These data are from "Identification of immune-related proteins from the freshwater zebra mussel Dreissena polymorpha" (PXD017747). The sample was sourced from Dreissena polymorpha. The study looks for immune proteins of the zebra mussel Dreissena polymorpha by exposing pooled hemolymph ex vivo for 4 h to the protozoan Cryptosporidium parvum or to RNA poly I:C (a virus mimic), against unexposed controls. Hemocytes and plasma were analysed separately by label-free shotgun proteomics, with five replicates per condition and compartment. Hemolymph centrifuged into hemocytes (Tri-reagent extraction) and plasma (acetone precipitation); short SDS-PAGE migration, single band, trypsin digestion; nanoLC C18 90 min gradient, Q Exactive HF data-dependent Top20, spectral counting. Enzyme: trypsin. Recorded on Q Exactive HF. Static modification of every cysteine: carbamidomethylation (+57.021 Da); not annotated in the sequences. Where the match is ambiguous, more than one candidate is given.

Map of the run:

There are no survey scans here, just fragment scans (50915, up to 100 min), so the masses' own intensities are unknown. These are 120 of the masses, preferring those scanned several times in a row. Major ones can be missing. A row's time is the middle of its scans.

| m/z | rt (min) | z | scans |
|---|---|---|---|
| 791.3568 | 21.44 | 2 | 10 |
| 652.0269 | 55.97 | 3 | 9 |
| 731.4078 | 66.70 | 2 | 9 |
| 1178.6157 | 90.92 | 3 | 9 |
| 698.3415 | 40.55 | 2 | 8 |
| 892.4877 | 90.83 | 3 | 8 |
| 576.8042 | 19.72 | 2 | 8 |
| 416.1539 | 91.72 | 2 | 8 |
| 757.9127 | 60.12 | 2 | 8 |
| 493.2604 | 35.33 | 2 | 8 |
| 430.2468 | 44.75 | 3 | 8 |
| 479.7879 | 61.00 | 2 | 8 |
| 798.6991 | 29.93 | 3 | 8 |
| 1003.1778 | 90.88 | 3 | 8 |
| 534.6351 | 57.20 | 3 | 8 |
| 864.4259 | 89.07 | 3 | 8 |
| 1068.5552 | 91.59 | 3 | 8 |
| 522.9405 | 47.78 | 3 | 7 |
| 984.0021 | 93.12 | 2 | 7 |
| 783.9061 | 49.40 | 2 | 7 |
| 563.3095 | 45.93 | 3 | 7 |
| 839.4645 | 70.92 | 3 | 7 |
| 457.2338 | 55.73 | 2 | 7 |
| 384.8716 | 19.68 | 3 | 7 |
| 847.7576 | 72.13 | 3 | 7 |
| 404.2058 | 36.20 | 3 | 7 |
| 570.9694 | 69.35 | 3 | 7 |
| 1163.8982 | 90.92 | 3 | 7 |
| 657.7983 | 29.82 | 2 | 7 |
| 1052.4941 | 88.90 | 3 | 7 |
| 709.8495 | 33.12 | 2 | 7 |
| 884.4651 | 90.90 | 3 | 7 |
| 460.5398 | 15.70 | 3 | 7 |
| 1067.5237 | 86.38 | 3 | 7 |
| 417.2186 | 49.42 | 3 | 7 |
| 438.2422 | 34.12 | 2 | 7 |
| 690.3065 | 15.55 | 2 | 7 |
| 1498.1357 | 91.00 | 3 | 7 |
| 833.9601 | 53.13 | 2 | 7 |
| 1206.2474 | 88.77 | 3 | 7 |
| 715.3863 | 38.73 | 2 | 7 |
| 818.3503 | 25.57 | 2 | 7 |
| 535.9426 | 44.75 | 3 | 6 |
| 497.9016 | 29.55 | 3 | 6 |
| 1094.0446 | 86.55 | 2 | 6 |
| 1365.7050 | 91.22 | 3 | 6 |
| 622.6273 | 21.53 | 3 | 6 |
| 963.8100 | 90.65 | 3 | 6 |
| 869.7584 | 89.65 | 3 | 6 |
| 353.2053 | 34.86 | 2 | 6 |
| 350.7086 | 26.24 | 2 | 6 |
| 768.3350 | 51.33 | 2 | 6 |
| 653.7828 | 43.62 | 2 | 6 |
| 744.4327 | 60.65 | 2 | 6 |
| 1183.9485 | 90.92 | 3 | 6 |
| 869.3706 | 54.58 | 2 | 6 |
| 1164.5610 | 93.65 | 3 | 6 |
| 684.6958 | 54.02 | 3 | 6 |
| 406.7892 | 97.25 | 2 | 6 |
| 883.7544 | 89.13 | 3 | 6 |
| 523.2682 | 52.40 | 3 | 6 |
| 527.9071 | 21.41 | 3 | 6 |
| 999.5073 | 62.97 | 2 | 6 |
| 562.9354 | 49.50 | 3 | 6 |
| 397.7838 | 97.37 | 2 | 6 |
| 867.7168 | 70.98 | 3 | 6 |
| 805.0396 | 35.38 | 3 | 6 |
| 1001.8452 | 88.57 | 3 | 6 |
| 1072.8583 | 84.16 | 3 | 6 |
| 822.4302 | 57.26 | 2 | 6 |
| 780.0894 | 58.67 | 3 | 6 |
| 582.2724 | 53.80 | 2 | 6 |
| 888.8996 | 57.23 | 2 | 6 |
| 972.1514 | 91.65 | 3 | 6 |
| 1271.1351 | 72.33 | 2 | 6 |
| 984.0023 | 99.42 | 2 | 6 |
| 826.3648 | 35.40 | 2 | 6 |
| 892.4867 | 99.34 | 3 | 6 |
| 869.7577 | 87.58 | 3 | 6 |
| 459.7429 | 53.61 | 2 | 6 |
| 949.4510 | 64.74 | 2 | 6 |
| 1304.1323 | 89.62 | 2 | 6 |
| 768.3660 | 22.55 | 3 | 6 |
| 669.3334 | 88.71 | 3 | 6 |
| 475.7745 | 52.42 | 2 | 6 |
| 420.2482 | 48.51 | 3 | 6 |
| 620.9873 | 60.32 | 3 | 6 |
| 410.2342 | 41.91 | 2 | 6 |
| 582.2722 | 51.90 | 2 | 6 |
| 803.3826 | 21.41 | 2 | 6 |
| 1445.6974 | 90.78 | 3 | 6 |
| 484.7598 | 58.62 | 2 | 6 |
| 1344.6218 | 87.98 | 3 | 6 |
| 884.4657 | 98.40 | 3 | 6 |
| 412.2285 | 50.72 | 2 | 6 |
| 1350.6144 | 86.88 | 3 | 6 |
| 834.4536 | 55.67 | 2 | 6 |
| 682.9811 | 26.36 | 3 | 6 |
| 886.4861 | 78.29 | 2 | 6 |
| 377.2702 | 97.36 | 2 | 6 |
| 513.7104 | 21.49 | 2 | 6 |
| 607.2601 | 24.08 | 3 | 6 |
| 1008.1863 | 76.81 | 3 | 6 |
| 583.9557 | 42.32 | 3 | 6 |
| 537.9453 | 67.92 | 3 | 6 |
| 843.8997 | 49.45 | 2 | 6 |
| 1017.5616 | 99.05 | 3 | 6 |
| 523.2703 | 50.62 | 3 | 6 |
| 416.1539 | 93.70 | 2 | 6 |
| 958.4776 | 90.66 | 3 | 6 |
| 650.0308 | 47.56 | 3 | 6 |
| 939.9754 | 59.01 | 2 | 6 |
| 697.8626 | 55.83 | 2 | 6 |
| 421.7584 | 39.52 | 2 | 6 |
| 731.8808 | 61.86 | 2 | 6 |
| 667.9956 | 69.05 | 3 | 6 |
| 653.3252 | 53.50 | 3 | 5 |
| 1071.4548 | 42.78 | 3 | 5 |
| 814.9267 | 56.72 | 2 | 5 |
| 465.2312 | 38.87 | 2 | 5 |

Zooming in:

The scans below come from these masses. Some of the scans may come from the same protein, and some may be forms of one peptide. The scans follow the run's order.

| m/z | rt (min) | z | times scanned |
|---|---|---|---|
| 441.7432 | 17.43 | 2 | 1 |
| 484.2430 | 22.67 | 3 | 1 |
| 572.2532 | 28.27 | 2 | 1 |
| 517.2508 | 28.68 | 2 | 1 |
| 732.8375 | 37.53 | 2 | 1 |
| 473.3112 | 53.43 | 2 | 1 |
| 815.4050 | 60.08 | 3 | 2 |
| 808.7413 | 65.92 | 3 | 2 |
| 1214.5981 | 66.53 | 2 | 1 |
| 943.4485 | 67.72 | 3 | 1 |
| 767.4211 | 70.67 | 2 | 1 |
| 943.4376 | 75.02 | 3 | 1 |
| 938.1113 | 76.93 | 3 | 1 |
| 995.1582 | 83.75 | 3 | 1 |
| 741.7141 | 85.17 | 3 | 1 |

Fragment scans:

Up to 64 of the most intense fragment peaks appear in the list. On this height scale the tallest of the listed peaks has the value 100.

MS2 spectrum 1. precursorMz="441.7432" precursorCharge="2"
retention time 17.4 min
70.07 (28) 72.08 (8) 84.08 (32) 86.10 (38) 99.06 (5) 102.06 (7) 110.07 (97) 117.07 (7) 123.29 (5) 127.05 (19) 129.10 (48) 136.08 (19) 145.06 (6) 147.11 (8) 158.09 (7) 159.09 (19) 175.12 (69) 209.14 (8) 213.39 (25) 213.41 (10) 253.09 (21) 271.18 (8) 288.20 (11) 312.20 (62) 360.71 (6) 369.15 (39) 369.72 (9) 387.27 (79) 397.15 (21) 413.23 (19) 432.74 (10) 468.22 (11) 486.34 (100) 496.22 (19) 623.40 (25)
Possible identities: {"GSDHVVLR": 0.99}
Source protein: Serpin domain-containing protein (DPMN_055935, A0A9D4HR26)
Annotation:
m/z 486.34: y4
m/z 110.07: Imm-H
m/z 387.27: y3
m/z 175.12: y1
m/z 312.20: y5 2+
m/z 369.15: a4
m/z 86.10: Imm-L/I
m/z 623.40: y5
m/z 397.15: b4
m/z 253.09: DH internal
m/z 496.22: b5
m/z 127.05: b2-H2O
m/z 413.23: y7 2+
m/z 288.20: y2
m/z 468.22: a5
m/z 432.74: precursor-H2O 2+
m/z 369.72: y6 2+
m/z 72.08: Imm-V
m/z 271.18: y2-NH3
m/z 117.07: a2
m/z 158.09: y1-NH3
m/z 145.06: b2
m/z 360.71: y6-H2O 2+

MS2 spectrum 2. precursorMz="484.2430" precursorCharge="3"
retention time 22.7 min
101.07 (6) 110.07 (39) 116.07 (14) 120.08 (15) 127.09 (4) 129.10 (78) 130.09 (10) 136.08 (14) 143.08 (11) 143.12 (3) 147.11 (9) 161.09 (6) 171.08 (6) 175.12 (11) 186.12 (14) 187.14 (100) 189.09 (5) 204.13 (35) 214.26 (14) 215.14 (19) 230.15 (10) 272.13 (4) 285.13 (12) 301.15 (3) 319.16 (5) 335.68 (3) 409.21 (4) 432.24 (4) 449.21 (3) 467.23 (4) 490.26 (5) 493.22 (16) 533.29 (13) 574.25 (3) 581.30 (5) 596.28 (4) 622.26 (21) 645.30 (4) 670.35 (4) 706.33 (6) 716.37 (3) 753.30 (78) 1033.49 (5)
Possible identities: {"STTKTDFHTLDGK": 0.99}
Source protein: Serpin domain-containing protein (DPMN_055935, A0A9D4HR26)
Annotation:
m/z 129.10: y1-H2O
m/z 110.07: Imm-H
m/z 204.13: y2
m/z 120.08: Imm-F
m/z 186.12: y2-H2O
m/z 533.29: y5
m/z 130.09: y1-NH3
m/z 147.11: y1
m/z 171.08: b2-H2O
m/z 161.09: a2
m/z 581.30: y10 2+
m/z 189.09: b2
m/z 319.16: y3
m/z 1033.49: y9
m/z 432.24: y4
m/z 670.35: y6
m/z 467.23: HTLD internal
m/z 272.13: b3-H2O
m/z 409.21: y7 2+
m/z 335.68: y6 2+
m/z 301.15: y3-H2O

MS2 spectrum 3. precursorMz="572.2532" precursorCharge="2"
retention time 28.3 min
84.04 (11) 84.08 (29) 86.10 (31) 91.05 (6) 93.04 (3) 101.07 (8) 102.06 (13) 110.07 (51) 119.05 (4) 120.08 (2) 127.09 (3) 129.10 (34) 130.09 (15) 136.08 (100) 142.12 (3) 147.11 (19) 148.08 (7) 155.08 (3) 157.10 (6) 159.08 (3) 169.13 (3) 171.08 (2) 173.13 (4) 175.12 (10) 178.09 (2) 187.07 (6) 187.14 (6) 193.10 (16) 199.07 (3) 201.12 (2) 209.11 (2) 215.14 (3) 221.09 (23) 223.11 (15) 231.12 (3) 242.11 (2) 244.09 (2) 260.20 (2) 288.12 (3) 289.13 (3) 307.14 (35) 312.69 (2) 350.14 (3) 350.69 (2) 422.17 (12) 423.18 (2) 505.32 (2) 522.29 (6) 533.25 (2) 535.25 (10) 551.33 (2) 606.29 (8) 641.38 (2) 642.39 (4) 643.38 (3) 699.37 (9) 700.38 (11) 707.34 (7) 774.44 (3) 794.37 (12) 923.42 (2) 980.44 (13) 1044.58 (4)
Possible identities: {"YGESTALDCK": 0.99}
Source protein: a variant or close relative of Serpin domain-containing protein (DPMN_055935, A0A9D4HR26)
Annotation:
m/z 136.08: Imm-Y
m/z 307.14: y2
m/z 129.10: y1-H2O
m/z 86.10: Imm-L/I
m/z 84.08: Imm-K-NH3
m/z 221.09: b2
m/z 147.11: y1
m/z 193.10: a2
m/z 130.09: y1-NH3
m/z 980.44: y9
m/z 102.06: Imm-E
m/z 794.37: y7
m/z 422.17: y3
m/z 84.04: Imm-E-H2O
m/z 535.25: y4
m/z 606.29: y5
m/z 707.34: y6
m/z 187.07: GE internal
m/z 159.08: GE-CO internal
m/z 350.14: b3
m/z 923.42: y8

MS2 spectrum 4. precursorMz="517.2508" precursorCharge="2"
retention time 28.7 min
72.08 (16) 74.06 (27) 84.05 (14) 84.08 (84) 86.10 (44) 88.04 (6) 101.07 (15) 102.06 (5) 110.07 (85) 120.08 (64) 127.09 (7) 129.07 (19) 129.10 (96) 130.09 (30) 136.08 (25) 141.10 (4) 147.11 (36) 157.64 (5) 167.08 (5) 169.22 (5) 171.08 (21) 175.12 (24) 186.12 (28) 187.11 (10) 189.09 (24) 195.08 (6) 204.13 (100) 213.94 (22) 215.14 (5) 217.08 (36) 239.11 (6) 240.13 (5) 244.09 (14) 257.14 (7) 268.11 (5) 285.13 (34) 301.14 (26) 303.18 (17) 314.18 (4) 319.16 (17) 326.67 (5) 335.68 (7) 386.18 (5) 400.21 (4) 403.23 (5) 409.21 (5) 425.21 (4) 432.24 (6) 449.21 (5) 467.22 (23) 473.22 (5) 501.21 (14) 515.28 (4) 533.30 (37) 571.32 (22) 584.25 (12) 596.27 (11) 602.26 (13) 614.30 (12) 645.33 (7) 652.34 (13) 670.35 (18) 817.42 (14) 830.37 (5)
Against scan 2, the neutral mass is about 417.22 Da lighter. The peaks in common include that scan's y1, y2, y3, y4, y5, y6, y6 2+ and y7 2+.
Possible identities: {"TDFHTLDGK": 0.99}
Source protein: Serpin domain-containing protein (DPMN_055935, A0A9D4HR26)
Annotation:
m/z 204.13: y2
m/z 129.10: y1-H2O
m/z 110.07: Imm-H
m/z 84.08: Imm-K-NH3
m/z 120.08: Imm-F
m/z 86.10: Imm-L/I
m/z 533.30: y5
m/z 217.08: b2
m/z 147.11: y1
m/z 285.13: FH internal
m/z 130.09: y1-NH3
m/z 186.12: y2-H2O
m/z 74.06: a1
m/z 189.09: a2
m/z 467.22: HTLD internal
m/z 670.35: y6
m/z 319.16: y3
m/z 817.42: y7
m/z 501.21: b4
m/z 652.34: y6-H2O
m/z 602.26: b5
m/z 584.25: b5-H2O
m/z 187.11: y2-NH3
m/z 257.14: FH-CO internal
m/z 335.68: y6 2+
m/z 239.11: HT internal
m/z 432.24: y4
m/z 88.04: Imm-D
m/z 473.22: a4
m/z 386.18: FHT internal
m/z 830.37: b7
m/z 409.21: y7 2+
m/z 215.14: TL internal
m/z 326.67: y6-H2O 2+
m/z 400.21: y7-H2O 2+
m/z 515.28: y5-H2O

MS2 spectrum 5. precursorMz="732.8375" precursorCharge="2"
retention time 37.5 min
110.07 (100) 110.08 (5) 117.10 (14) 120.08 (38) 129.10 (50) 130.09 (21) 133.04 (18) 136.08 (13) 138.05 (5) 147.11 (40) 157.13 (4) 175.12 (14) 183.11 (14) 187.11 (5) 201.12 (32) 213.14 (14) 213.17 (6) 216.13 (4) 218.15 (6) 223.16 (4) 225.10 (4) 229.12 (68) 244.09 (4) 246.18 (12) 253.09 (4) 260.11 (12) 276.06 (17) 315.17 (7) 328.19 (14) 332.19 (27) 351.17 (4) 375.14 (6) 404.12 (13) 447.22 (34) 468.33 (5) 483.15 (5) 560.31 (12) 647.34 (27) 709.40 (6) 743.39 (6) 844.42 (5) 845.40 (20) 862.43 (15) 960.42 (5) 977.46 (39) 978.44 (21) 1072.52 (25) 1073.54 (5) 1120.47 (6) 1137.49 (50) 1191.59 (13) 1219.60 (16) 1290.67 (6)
Possible identities: {"LDVCDQSSIDNAK": 0.99}
Source protein: C-factor (DPMN_005165, A0A9D4MRM7)
Annotation:
m/z 229.12: b2
m/z 1137.49: y10
m/z 129.10: y1-H2O
m/z 147.11: y1
m/z 977.46: y9
m/z 447.22: y4
m/z 201.12: a2
m/z 647.34: y6
m/z 332.19: y3
m/z 130.09: y1-NH3
m/z 845.40: y8-NH3
m/z 133.04: Imm-C(cam)
m/z 276.06: CD internal
m/z 862.43: y8
m/z 328.19: b3
m/z 404.12: CDQ internal
m/z 560.31: y5
m/z 260.11: VC internal
m/z 315.17: y3-NH3
m/z 218.15: y2
m/z 375.14: DVC internal
m/z 1120.47: y10-NH3
m/z 960.42: y9-NH3
m/z 844.42: y8-H2O
m/z 244.09: DQ internal

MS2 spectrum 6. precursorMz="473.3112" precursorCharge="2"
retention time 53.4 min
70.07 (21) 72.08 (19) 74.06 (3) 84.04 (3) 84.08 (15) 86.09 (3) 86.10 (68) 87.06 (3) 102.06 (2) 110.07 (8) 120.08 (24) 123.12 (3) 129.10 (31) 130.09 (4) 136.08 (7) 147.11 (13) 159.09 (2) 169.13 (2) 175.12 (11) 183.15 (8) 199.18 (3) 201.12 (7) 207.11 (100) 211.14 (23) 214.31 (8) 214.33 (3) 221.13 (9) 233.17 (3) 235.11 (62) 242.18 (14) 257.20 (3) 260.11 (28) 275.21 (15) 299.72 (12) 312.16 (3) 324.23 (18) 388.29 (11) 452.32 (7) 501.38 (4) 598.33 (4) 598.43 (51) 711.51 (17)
Possible identities: {"SFLPLLKK": 0.98}
Source protein: C-factor (DPMN_005165, A0A9D4MRM7)
Annotation:
m/z 207.11: a2
m/z 86.10: Imm-L/I
m/z 235.11: b2
m/z 598.43: y5
m/z 129.10: y1-H2O
m/z 120.08: Imm-F
m/z 211.14: LP internal
m/z 70.07: Imm-P
m/z 324.23: LPL internal
m/z 711.51: y6
m/z 84.08: Imm-K-NH3
m/z 275.21: y2
m/z 242.18: LK internal
m/z 147.11: y1
m/z 299.72: y5 2+
m/z 388.29: y3
m/z 183.15: LP-CO internal
m/z 452.32: PLLK internal
m/z 501.38: y4
m/z 130.09: y1-NH3
m/z 257.20: y2-H2O

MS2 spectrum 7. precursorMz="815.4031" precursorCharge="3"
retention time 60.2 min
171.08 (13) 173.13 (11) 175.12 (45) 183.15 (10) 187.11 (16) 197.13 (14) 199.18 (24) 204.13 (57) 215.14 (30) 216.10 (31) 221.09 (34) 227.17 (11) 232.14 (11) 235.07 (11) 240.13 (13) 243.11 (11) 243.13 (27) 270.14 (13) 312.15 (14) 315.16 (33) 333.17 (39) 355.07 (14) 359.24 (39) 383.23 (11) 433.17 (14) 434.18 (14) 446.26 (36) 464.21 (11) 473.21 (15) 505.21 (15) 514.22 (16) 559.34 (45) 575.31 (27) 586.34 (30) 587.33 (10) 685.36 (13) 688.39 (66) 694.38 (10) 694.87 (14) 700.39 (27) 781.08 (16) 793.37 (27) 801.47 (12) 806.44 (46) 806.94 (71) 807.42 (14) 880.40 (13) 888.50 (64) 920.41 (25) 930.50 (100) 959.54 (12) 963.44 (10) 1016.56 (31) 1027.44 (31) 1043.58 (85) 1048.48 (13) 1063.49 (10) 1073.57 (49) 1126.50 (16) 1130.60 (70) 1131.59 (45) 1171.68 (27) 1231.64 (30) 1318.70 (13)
Possible identities: {"YGTEDKVSM(ox)VSTGGGASLELLEGK": 0.99}
Source protein: Phosphoglycerate kinase (DPMN_103136, A0A9D4H9A4)
Annotation:
m/z 1130.60: y12
m/z 688.39: y6
m/z 888.50: y8
m/z 204.13: y2
m/z 1073.57: y11
m/z 559.34: y5
m/z 333.17: y3
m/z 446.26: y4
m/z 221.09: b2
m/z 315.16: y3-H2O
m/z 1016.56: y10
m/z 216.10: TGG internal
m/z 1027.44: b9
m/z 1231.64: y13
m/z 700.39: y15-H2O 2+
m/z 793.37: b7
m/z 199.18: LL-CO internal
m/z 187.11: y2-NH3
m/z 514.22: b9 2+
m/z 1126.50: b10
m/z 505.21: b9-H2O 2+
m/z 433.17: b4-H2O
m/z 880.40: b8
m/z 1318.70: y14
m/z 959.54: y9
m/z 801.47: y7
m/z 235.07: SM(ox) internal
m/z 243.11: GGGA internal
m/z 227.17: LL internal
m/z 963.44: b9-CH4SO
Probable second peptide in the scan: ELSEKLNQLTDAIR, 2+, precursor 815.45. Ions: y1 175.12, b2 243.13, y3 359.24, y5 575.31, y8 930.50, y9 1043.58, y10 1171.68

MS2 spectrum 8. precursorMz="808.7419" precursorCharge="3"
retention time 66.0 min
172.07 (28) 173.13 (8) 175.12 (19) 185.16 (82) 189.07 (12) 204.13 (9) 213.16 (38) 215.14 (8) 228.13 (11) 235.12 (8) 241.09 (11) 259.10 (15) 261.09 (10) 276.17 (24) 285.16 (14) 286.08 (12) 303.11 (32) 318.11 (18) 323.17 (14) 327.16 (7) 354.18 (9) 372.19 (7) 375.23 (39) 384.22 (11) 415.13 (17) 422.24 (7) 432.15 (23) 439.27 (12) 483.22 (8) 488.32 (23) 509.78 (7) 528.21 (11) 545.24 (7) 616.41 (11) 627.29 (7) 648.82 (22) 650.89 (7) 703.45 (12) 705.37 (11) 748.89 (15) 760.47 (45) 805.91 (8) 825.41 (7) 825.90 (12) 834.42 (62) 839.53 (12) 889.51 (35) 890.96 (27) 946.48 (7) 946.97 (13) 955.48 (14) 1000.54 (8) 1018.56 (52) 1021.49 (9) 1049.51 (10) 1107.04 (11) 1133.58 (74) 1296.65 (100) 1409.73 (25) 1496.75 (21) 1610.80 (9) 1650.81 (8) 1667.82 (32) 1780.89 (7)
Possible identities: {"VLNGMEIGNSLYDEEGSKIVTR": 0.99}
Source protein: Phosphoglycerate kinase (DPMN_103136, A0A9D4H9A4)
Annotation:
m/z 1296.65: y11
m/z 185.16: a2
m/z 1133.58: y10
m/z 834.42: y15 2+
m/z 1018.56: y9
m/z 760.47: y7
m/z 375.23: y3
m/z 213.16: b2
m/z 889.51: y8
m/z 1667.82: y15
m/z 303.11: NGM internal
m/z 172.07: NG internal
m/z 890.96: y16 2+
m/z 1409.73: y12
m/z 276.17: y2
m/z 432.15: NGME internal
m/z 488.32: y4
m/z 648.82: y11 2+
m/z 1496.75: y13
m/z 175.12: y1
m/z 318.11: GME internal
m/z 748.89: y13 2+
m/z 259.10: GNS internal
m/z 285.16: LNG internal
m/z 955.48: y17 2+
m/z 946.97: y17-NH3 2+
m/z 825.90: y15-NH3 2+
m/z 189.07: GM internal
m/z 703.45: y6
m/z 384.22: b4
m/z 705.37: y12 2+
m/z 241.09: GNS-H2O internal
m/z 228.13: LN internal
m/z 616.41: y5
m/z 261.09: ME internal
m/z 1049.51: y19 2+
m/z 1610.80: y14
m/z 1650.81: y15-NH3
m/z 1000.54: y9-H2O
m/z 805.91: y14 2+
m/z 946.48: y17-H2O 2+
m/z 825.41: y15-H2O 2+
m/z 627.29: b6-NH3
m/z 372.19: IGNS internal
m/z 509.78: y9 2+
m/z 1780.89: y16

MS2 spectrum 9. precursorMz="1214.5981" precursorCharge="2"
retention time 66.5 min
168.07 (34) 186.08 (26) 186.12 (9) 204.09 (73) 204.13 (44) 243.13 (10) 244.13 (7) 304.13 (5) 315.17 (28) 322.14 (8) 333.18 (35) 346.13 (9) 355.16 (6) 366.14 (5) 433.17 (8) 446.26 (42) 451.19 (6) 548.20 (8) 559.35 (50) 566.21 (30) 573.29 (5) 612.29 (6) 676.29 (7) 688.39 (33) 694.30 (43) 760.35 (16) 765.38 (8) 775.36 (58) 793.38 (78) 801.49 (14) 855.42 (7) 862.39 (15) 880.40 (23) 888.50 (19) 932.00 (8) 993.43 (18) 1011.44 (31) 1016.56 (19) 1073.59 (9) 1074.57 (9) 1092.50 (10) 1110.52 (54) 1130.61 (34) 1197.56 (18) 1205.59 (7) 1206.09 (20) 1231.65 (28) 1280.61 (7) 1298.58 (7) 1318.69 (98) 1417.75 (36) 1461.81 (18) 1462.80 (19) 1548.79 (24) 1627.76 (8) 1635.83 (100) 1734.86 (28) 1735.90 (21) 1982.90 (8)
Relative to scan 7, this peptide measures about 16.01 Da lighter. Shared peaks include scan 7's y6, y7, y8, y10, y11, y12, y13 and y14. Shifted by that mass: scan 7's b9 to 1011.44.
Possible identities: {"YGTEDKVSMVSTGGGASLELLEGK": 0.99}
Source protein: Phosphoglycerate kinase (DPMN_103136, A0A9D4H9A4)
Annotation:
m/z 1635.83: y17
m/z 1318.69: y14
m/z 793.38: b7
m/z 775.36: b7-H2O
m/z 1110.52: b10
m/z 559.35: y5
m/z 204.13: y2
m/z 694.30: b6
m/z 446.26: y4
m/z 1417.75: y15
m/z 333.18: y3
m/z 1130.61: y12
m/z 688.39: y6
m/z 1011.44: b9
m/z 566.21: b5
m/z 1734.86: y18
m/z 1231.65: y13
m/z 315.17: y3-H2O
m/z 1548.79: y16
m/z 880.40: b8
m/z 1206.09: precursor-NH3 2+
m/z 888.50: y8
m/z 1016.56: y10
m/z 1197.56: b11
m/z 993.43: b9-H2O
m/z 862.39: b8-H2O
m/z 801.49: y7
m/z 1092.50: b10-H2O
m/z 243.13: LE internal
m/z 1073.59: y11
m/z 346.13: TED internal
m/z 186.12: y2-H2O
m/z 1982.90: b20
m/z 548.20: b5-H2O
m/z 765.38: a7
m/z 932.00: y19 2+
m/z 433.17: b4-H2O
m/z 322.14: b3
m/z 244.13: DK internal
m/z 1205.59: precursor-H2O 2+
m/z 676.29: b6-H2O
m/z 1298.58: b12
m/z 1280.61: b12-H2O
m/z 451.19: b4
m/z 304.13: b3-H2O

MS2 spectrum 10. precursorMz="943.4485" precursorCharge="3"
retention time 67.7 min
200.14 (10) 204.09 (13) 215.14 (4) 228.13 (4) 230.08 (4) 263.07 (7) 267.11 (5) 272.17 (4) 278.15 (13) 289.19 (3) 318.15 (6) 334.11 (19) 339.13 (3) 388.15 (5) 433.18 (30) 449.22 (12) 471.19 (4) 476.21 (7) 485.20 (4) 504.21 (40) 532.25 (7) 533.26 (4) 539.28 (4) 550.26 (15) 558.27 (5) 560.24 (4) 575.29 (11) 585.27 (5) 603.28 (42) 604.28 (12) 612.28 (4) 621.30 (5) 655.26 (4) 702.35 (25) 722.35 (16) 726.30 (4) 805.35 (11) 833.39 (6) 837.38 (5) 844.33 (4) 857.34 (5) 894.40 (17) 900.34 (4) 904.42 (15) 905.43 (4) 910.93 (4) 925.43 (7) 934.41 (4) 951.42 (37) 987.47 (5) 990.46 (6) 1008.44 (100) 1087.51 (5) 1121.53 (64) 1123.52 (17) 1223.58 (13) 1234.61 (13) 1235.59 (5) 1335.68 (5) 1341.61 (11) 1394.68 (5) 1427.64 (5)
Possible identities: {"AVM(ox)DAVVMATENGSTTIIGGGDTATCAAK": 0.90}
Source protein: Phosphoglycerate kinase (DPMN_103136, A0A9D4H9A4)
Annotation:
m/z 1008.44: y11
m/z 1121.53: y12
m/z 603.28: b6
m/z 504.21: b5
m/z 951.42: y10
m/z 433.18: b4
m/z 702.35: b7
m/z 334.11: M(ox)DA internal
m/z 894.40: y9
m/z 722.35: y7
m/z 904.42: b9
m/z 550.26: y5
m/z 1234.61: y13
m/z 604.28: y6-NH3
m/z 449.22: y4
m/z 575.29: a6
m/z 200.14: y2-H2O
m/z 476.21: y10 2+
m/z 532.25: y5-H2O
m/z 263.07: M(ox)D internal
m/z 833.39: b8
m/z 318.15: b3
m/z 621.30: y6
m/z 585.27: b6-H2O
m/z 837.38: y8
m/z 987.47: b10-H2O
m/z 539.28: b6-CH4SO
m/z 228.13: IGG internal
m/z 215.14: TI internal
m/z 230.08: GGD internal
m/z 289.19: y3

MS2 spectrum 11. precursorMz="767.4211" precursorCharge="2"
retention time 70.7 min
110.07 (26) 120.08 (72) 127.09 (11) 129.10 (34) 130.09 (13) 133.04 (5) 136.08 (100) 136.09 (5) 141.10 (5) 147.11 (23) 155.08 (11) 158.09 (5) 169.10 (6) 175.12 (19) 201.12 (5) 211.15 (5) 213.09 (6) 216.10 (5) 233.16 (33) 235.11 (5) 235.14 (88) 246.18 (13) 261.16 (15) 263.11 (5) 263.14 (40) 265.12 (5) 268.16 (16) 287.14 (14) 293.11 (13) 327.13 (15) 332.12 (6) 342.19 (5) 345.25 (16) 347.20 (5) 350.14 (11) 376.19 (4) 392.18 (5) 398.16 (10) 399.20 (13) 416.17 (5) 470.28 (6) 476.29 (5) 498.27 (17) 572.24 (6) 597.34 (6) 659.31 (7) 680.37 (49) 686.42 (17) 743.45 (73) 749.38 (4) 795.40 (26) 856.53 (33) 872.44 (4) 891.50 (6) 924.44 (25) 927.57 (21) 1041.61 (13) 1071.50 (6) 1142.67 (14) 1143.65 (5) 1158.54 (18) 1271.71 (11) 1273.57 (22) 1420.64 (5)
Possible identities: {"VYETNAIGPLMVVK": 0.99}
Source protein: C-factor (DPMN_005165, A0A9D4MRM7)
Annotation:
m/z 136.08: Imm-Y
m/z 235.14: a2
m/z 743.45: y7
m/z 263.14: b2
m/z 129.10: y1-H2O
m/z 856.53: y8
m/z 147.11: y1
m/z 927.57: y9
m/z 686.42: y6
m/z 345.25: y3
m/z 268.16: IGP internal
m/z 1142.67: y11
m/z 287.14: TNA internal
m/z 130.09: y1-NH3
m/z 1041.61: y10
m/z 246.18: y2
m/z 399.20: GPLM internal
m/z 293.11: YE internal
m/z 1271.71: y12
m/z 127.09: GP-CO internal
m/z 155.08: GP internal
m/z 216.10: TN internal
m/z 476.29: y4
m/z 265.12: YE-CO internal
m/z 342.19: PLM internal
m/z 211.15: PL internal
m/z 392.18: b3
Probable second peptide in the scan: IFDSFEDGIYATR, 2+, precursor 767.36. Ions: y1 175.12, b2 261.16, y3 347.20, b3 376.19, y6 680.37, y7 795.40, y8 924.44, y9 1071.50, y10 1158.54, y11 1273.57, y12 1420.64

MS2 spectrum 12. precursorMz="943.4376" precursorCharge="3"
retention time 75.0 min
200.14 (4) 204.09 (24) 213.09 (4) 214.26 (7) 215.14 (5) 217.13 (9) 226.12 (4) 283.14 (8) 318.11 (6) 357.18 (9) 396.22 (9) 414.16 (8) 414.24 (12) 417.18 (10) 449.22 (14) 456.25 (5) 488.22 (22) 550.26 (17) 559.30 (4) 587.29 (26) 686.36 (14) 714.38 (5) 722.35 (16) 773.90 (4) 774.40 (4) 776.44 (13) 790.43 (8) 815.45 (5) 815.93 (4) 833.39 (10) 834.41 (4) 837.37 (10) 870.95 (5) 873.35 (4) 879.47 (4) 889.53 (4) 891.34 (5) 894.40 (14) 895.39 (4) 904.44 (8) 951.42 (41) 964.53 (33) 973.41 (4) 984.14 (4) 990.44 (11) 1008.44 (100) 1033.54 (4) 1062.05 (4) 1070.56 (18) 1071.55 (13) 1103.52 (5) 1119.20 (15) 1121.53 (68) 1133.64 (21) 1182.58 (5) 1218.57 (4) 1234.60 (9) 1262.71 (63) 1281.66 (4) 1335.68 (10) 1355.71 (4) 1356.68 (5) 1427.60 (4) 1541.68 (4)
The same precursor as scan 10, but 7 min later. A modification may sit on another residue here, which would move the fragments between the two sites. The peaks in common include scan 10's y5, y7, y8, y9, y10, y11, y12 and y13.
Possible identities: {"AVMDAVVM(ox)ATENGSTTIIGGGDTATCAAK": 0.90}
Source protein: Phosphoglycerate kinase (DPMN_103136, A0A9D4H9A4)
Annotation:
m/z 1008.44: y11
m/z 1121.53: y12
m/z 951.42: y10
m/z 587.29: b6
m/z 488.22: b5
m/z 550.26: y5
m/z 722.35: y7
m/z 894.40: y9
m/z 449.22: y4
m/z 686.36: b7
m/z 990.44: y11-H2O
m/z 837.37: y8
m/z 833.39: b8
m/z 417.18: b4
m/z 1335.68: y14
m/z 1234.60: y13
m/z 904.44: b9
m/z 318.11: MDA internal
m/z 215.14: TI internal
m/z 1103.52: y12-H2O
m/z 200.14: y2-H2O

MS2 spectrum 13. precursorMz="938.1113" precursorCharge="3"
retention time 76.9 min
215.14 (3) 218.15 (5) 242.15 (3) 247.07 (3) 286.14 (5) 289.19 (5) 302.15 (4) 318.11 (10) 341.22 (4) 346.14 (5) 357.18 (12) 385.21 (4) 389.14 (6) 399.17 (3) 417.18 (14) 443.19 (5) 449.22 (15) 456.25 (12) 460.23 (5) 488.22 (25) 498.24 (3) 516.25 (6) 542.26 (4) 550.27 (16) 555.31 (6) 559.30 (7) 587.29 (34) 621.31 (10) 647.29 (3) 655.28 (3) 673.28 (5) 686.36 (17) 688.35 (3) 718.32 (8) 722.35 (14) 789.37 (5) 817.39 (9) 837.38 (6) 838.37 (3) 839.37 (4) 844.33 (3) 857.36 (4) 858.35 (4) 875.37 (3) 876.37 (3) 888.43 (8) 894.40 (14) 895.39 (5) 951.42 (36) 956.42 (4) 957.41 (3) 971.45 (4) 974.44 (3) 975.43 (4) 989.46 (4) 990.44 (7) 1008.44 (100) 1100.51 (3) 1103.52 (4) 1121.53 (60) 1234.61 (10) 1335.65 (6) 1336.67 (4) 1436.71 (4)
Compared with scan 12, the neutral mass is about 15.98 Da lighter. Recurring here: that scan's y5, y7, y8, y9, y10, y11, y12 and y13. Moved by the same mass: that scan's b8 to 817.39.
Possible identities: {"AVMDAVVMATENGSTTIIGGGDTATCAAK": 0.99}
Source protein: Phosphoglycerate kinase (DPMN_103136, A0A9D4H9A4)
Annotation:
m/z 1008.44: y11
m/z 1121.53: y12
m/z 951.42: y10
m/z 587.29: b6
m/z 488.22: b5
m/z 686.36: b7
m/z 550.27: y5
m/z 449.22: y4
m/z 722.35: y7
m/z 417.18: b4
m/z 894.40: y9
m/z 318.11: MDA internal
m/z 1234.61: y13
m/z 621.31: y6
m/z 817.39: b8
m/z 888.43: b9
m/z 990.44: y11-H2O
m/z 1335.65: y14
m/z 837.38: y8
m/z 289.19: y3
m/z 460.23: a5
m/z 218.15: y2
m/z 346.14: VMD internal
m/z 286.14: DAV internal
m/z 1103.52: y12-H2O
m/z 341.22: IIGG internal
m/z 385.21: DAVV internal
m/z 1436.71: y15
m/z 302.15: b3
m/z 247.07: MD internal
m/z 215.14: TI internal
m/z 1100.51: b11-H2O
m/z 399.17: b4-H2O

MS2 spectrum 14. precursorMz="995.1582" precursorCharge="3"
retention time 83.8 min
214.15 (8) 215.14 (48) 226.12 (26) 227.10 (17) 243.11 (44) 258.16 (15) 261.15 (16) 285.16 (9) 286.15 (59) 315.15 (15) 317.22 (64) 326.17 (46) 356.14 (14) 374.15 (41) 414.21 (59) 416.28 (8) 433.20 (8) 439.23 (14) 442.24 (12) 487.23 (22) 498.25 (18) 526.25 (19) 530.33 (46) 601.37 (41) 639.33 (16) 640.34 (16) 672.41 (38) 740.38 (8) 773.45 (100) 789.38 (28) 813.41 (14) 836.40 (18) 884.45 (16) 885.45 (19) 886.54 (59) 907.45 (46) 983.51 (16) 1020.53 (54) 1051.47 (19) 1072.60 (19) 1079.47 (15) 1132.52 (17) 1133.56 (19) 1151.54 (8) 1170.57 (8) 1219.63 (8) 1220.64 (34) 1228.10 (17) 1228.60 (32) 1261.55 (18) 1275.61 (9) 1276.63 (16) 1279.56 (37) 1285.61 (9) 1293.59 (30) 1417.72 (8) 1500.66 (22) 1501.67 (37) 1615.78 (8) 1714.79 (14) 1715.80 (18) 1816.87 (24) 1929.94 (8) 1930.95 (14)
Possible identities: {"NQMISTLQFQSNDQQSILADAEQFVK": 0.90}
Source protein: Serpin domain-containing protein (DPMN_055935, A0A9D4HR26)
Annotation:
m/z 1020.53: y9
m/z 907.45: y8
m/z 243.11: b2
m/z 374.15: b3
m/z 1220.64: y11
m/z 487.23: b4
m/z 836.40: y7
m/z 261.15: y4 2+
m/z 356.14: b3-H2O

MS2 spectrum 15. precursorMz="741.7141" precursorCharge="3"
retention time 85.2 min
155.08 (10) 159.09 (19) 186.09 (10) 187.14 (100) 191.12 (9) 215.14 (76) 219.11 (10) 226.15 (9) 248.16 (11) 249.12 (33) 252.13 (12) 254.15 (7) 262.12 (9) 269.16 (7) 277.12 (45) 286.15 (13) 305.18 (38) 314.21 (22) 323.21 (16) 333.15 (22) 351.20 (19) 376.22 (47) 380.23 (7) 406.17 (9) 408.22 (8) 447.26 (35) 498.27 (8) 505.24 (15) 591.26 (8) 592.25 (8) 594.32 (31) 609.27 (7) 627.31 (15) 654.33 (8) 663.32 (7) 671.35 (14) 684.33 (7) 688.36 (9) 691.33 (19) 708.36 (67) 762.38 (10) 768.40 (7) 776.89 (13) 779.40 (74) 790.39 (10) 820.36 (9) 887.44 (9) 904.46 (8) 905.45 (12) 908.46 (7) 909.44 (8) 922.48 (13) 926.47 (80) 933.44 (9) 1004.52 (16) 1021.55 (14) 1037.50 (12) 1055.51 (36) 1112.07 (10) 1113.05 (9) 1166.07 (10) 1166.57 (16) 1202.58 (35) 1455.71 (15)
Possible identities: {"TIVWNGPPGVFEFANFAAGTK": 0.99}
Source protein: Phosphoglycerate kinase (DPMN_103136, A0A9D4H9A4)
Annotation:
m/z 187.14: a2
m/z 926.47: y9
m/z 215.14: b2
m/z 779.40: y8
m/z 708.36: y7
m/z 376.22: y4
m/z 277.12: FE internal
m/z 305.18: y3
m/z 1055.51: y10
m/z 447.26: y5
m/z 1202.58: y11
m/z 249.12: FE-CO internal
m/z 594.32: y6
m/z 333.15: FAN internal
m/z 314.21: b3
m/z 351.20: PPGV internal
m/z 159.09: Imm-W
m/z 1004.52: b10-NH3
m/z 627.31: PPGVFE internal
m/z 1455.71: y14
m/z 671.35: b6
m/z 1021.55: b10
m/z 922.48: b9
m/z 776.89: y15 2+
m/z 286.15: VW internal
m/z 905.45: b9-NH3
m/z 1037.50: y10-H2O
m/z 252.13: GPP internal
m/z 248.16: y2
m/z 155.08: GP internal
m/z 1112.07: precursor 2+
m/z 762.38: y8-NH3
m/z 186.09: AN internal
m/z 219.11: FA internal
m/z 262.12: NF internal
m/z 191.12: FA-CO internal
m/z 654.33: b6-NH3
m/z 498.27: PPGVF internal
m/z 909.44: y9-NH3
m/z 904.46: b9-H2O
m/z 908.46: y9-H2O
m/z 254.15: PGV internal
m/z 768.40: b7

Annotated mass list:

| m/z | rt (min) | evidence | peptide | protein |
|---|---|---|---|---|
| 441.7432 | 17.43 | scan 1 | GSDHVVLR | Serpin domain-containing protein (A0A9D4HR26) |
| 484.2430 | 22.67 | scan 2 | STTKTDFHTLDGK | Serpin domain-containing protein (A0A9D4HR26) |
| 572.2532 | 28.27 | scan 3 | YGESTALDCK | a variant or close relative of Serpin domain-containing protein (A0A9D4HR26) |
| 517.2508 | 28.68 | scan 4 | TDFHTLDGK | Serpin domain-containing protein (A0A9D4HR26) |
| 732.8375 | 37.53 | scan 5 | LDVCDQSSIDNAK | C-factor (A0A9D4MRM7) |
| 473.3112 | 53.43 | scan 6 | SFLPLLKK | C-factor (A0A9D4MRM7) |
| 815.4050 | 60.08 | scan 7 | YGTEDKVSM(ox)VSTGGGASLELLEGK | Phosphoglycerate kinase (A0A9D4H9A4) |
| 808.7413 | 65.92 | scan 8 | VLNGMEIGNSLYDEEGSKIVTR | Phosphoglycerate kinase (A0A9D4H9A4) |
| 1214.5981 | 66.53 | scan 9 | YGTEDKVSMVSTGGGASLELLEGK | Phosphoglycerate kinase (A0A9D4H9A4) |
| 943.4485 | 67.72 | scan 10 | AVM(ox)DAVVMATENGSTTIIGGGDTATCAAK | Phosphoglycerate kinase (A0A9D4H9A4) |
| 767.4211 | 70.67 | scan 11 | VYETNAIGPLMVVK | C-factor (A0A9D4MRM7) |
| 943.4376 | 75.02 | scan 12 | AVMDAVVM(ox)ATENGSTTIIGGGDTATCAAK | Phosphoglycerate kinase (A0A9D4H9A4) |
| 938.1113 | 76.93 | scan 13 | AVMDAVVMATENGSTTIIGGGDTATCAAK | Phosphoglycerate kinase (A0A9D4H9A4) |
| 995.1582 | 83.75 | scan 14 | NQMISTLQFQSNDQQSILADAEQFVK | Serpin domain-containing protein (A0A9D4HR26) |
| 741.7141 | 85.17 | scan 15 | TIVWNGPPGVFEFANFAAGTK | Phosphoglycerate kinase (A0A9D4H9A4) |

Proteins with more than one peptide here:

- Scans 1, 2, 3, 4 and 14: 5 peptides of Serpin domain-containing protein (DPMN_055935, A0A9D4HR26) or of its close relatives.
- Scans 5, 6 and 11: 3 peptides of C-factor (DPMN_005165, A0A9D4MRM7). These scans cover residues 62-74 and 112-133 of its 252 residues.
- Scans 7, 8, 9, 10, 12, 13 and 15: 4 peptides of Phosphoglycerate kinase (DPMN_103136, A0A9D4H9A4). These scans cover residues 245-266 and 331-404 of its 415 residues.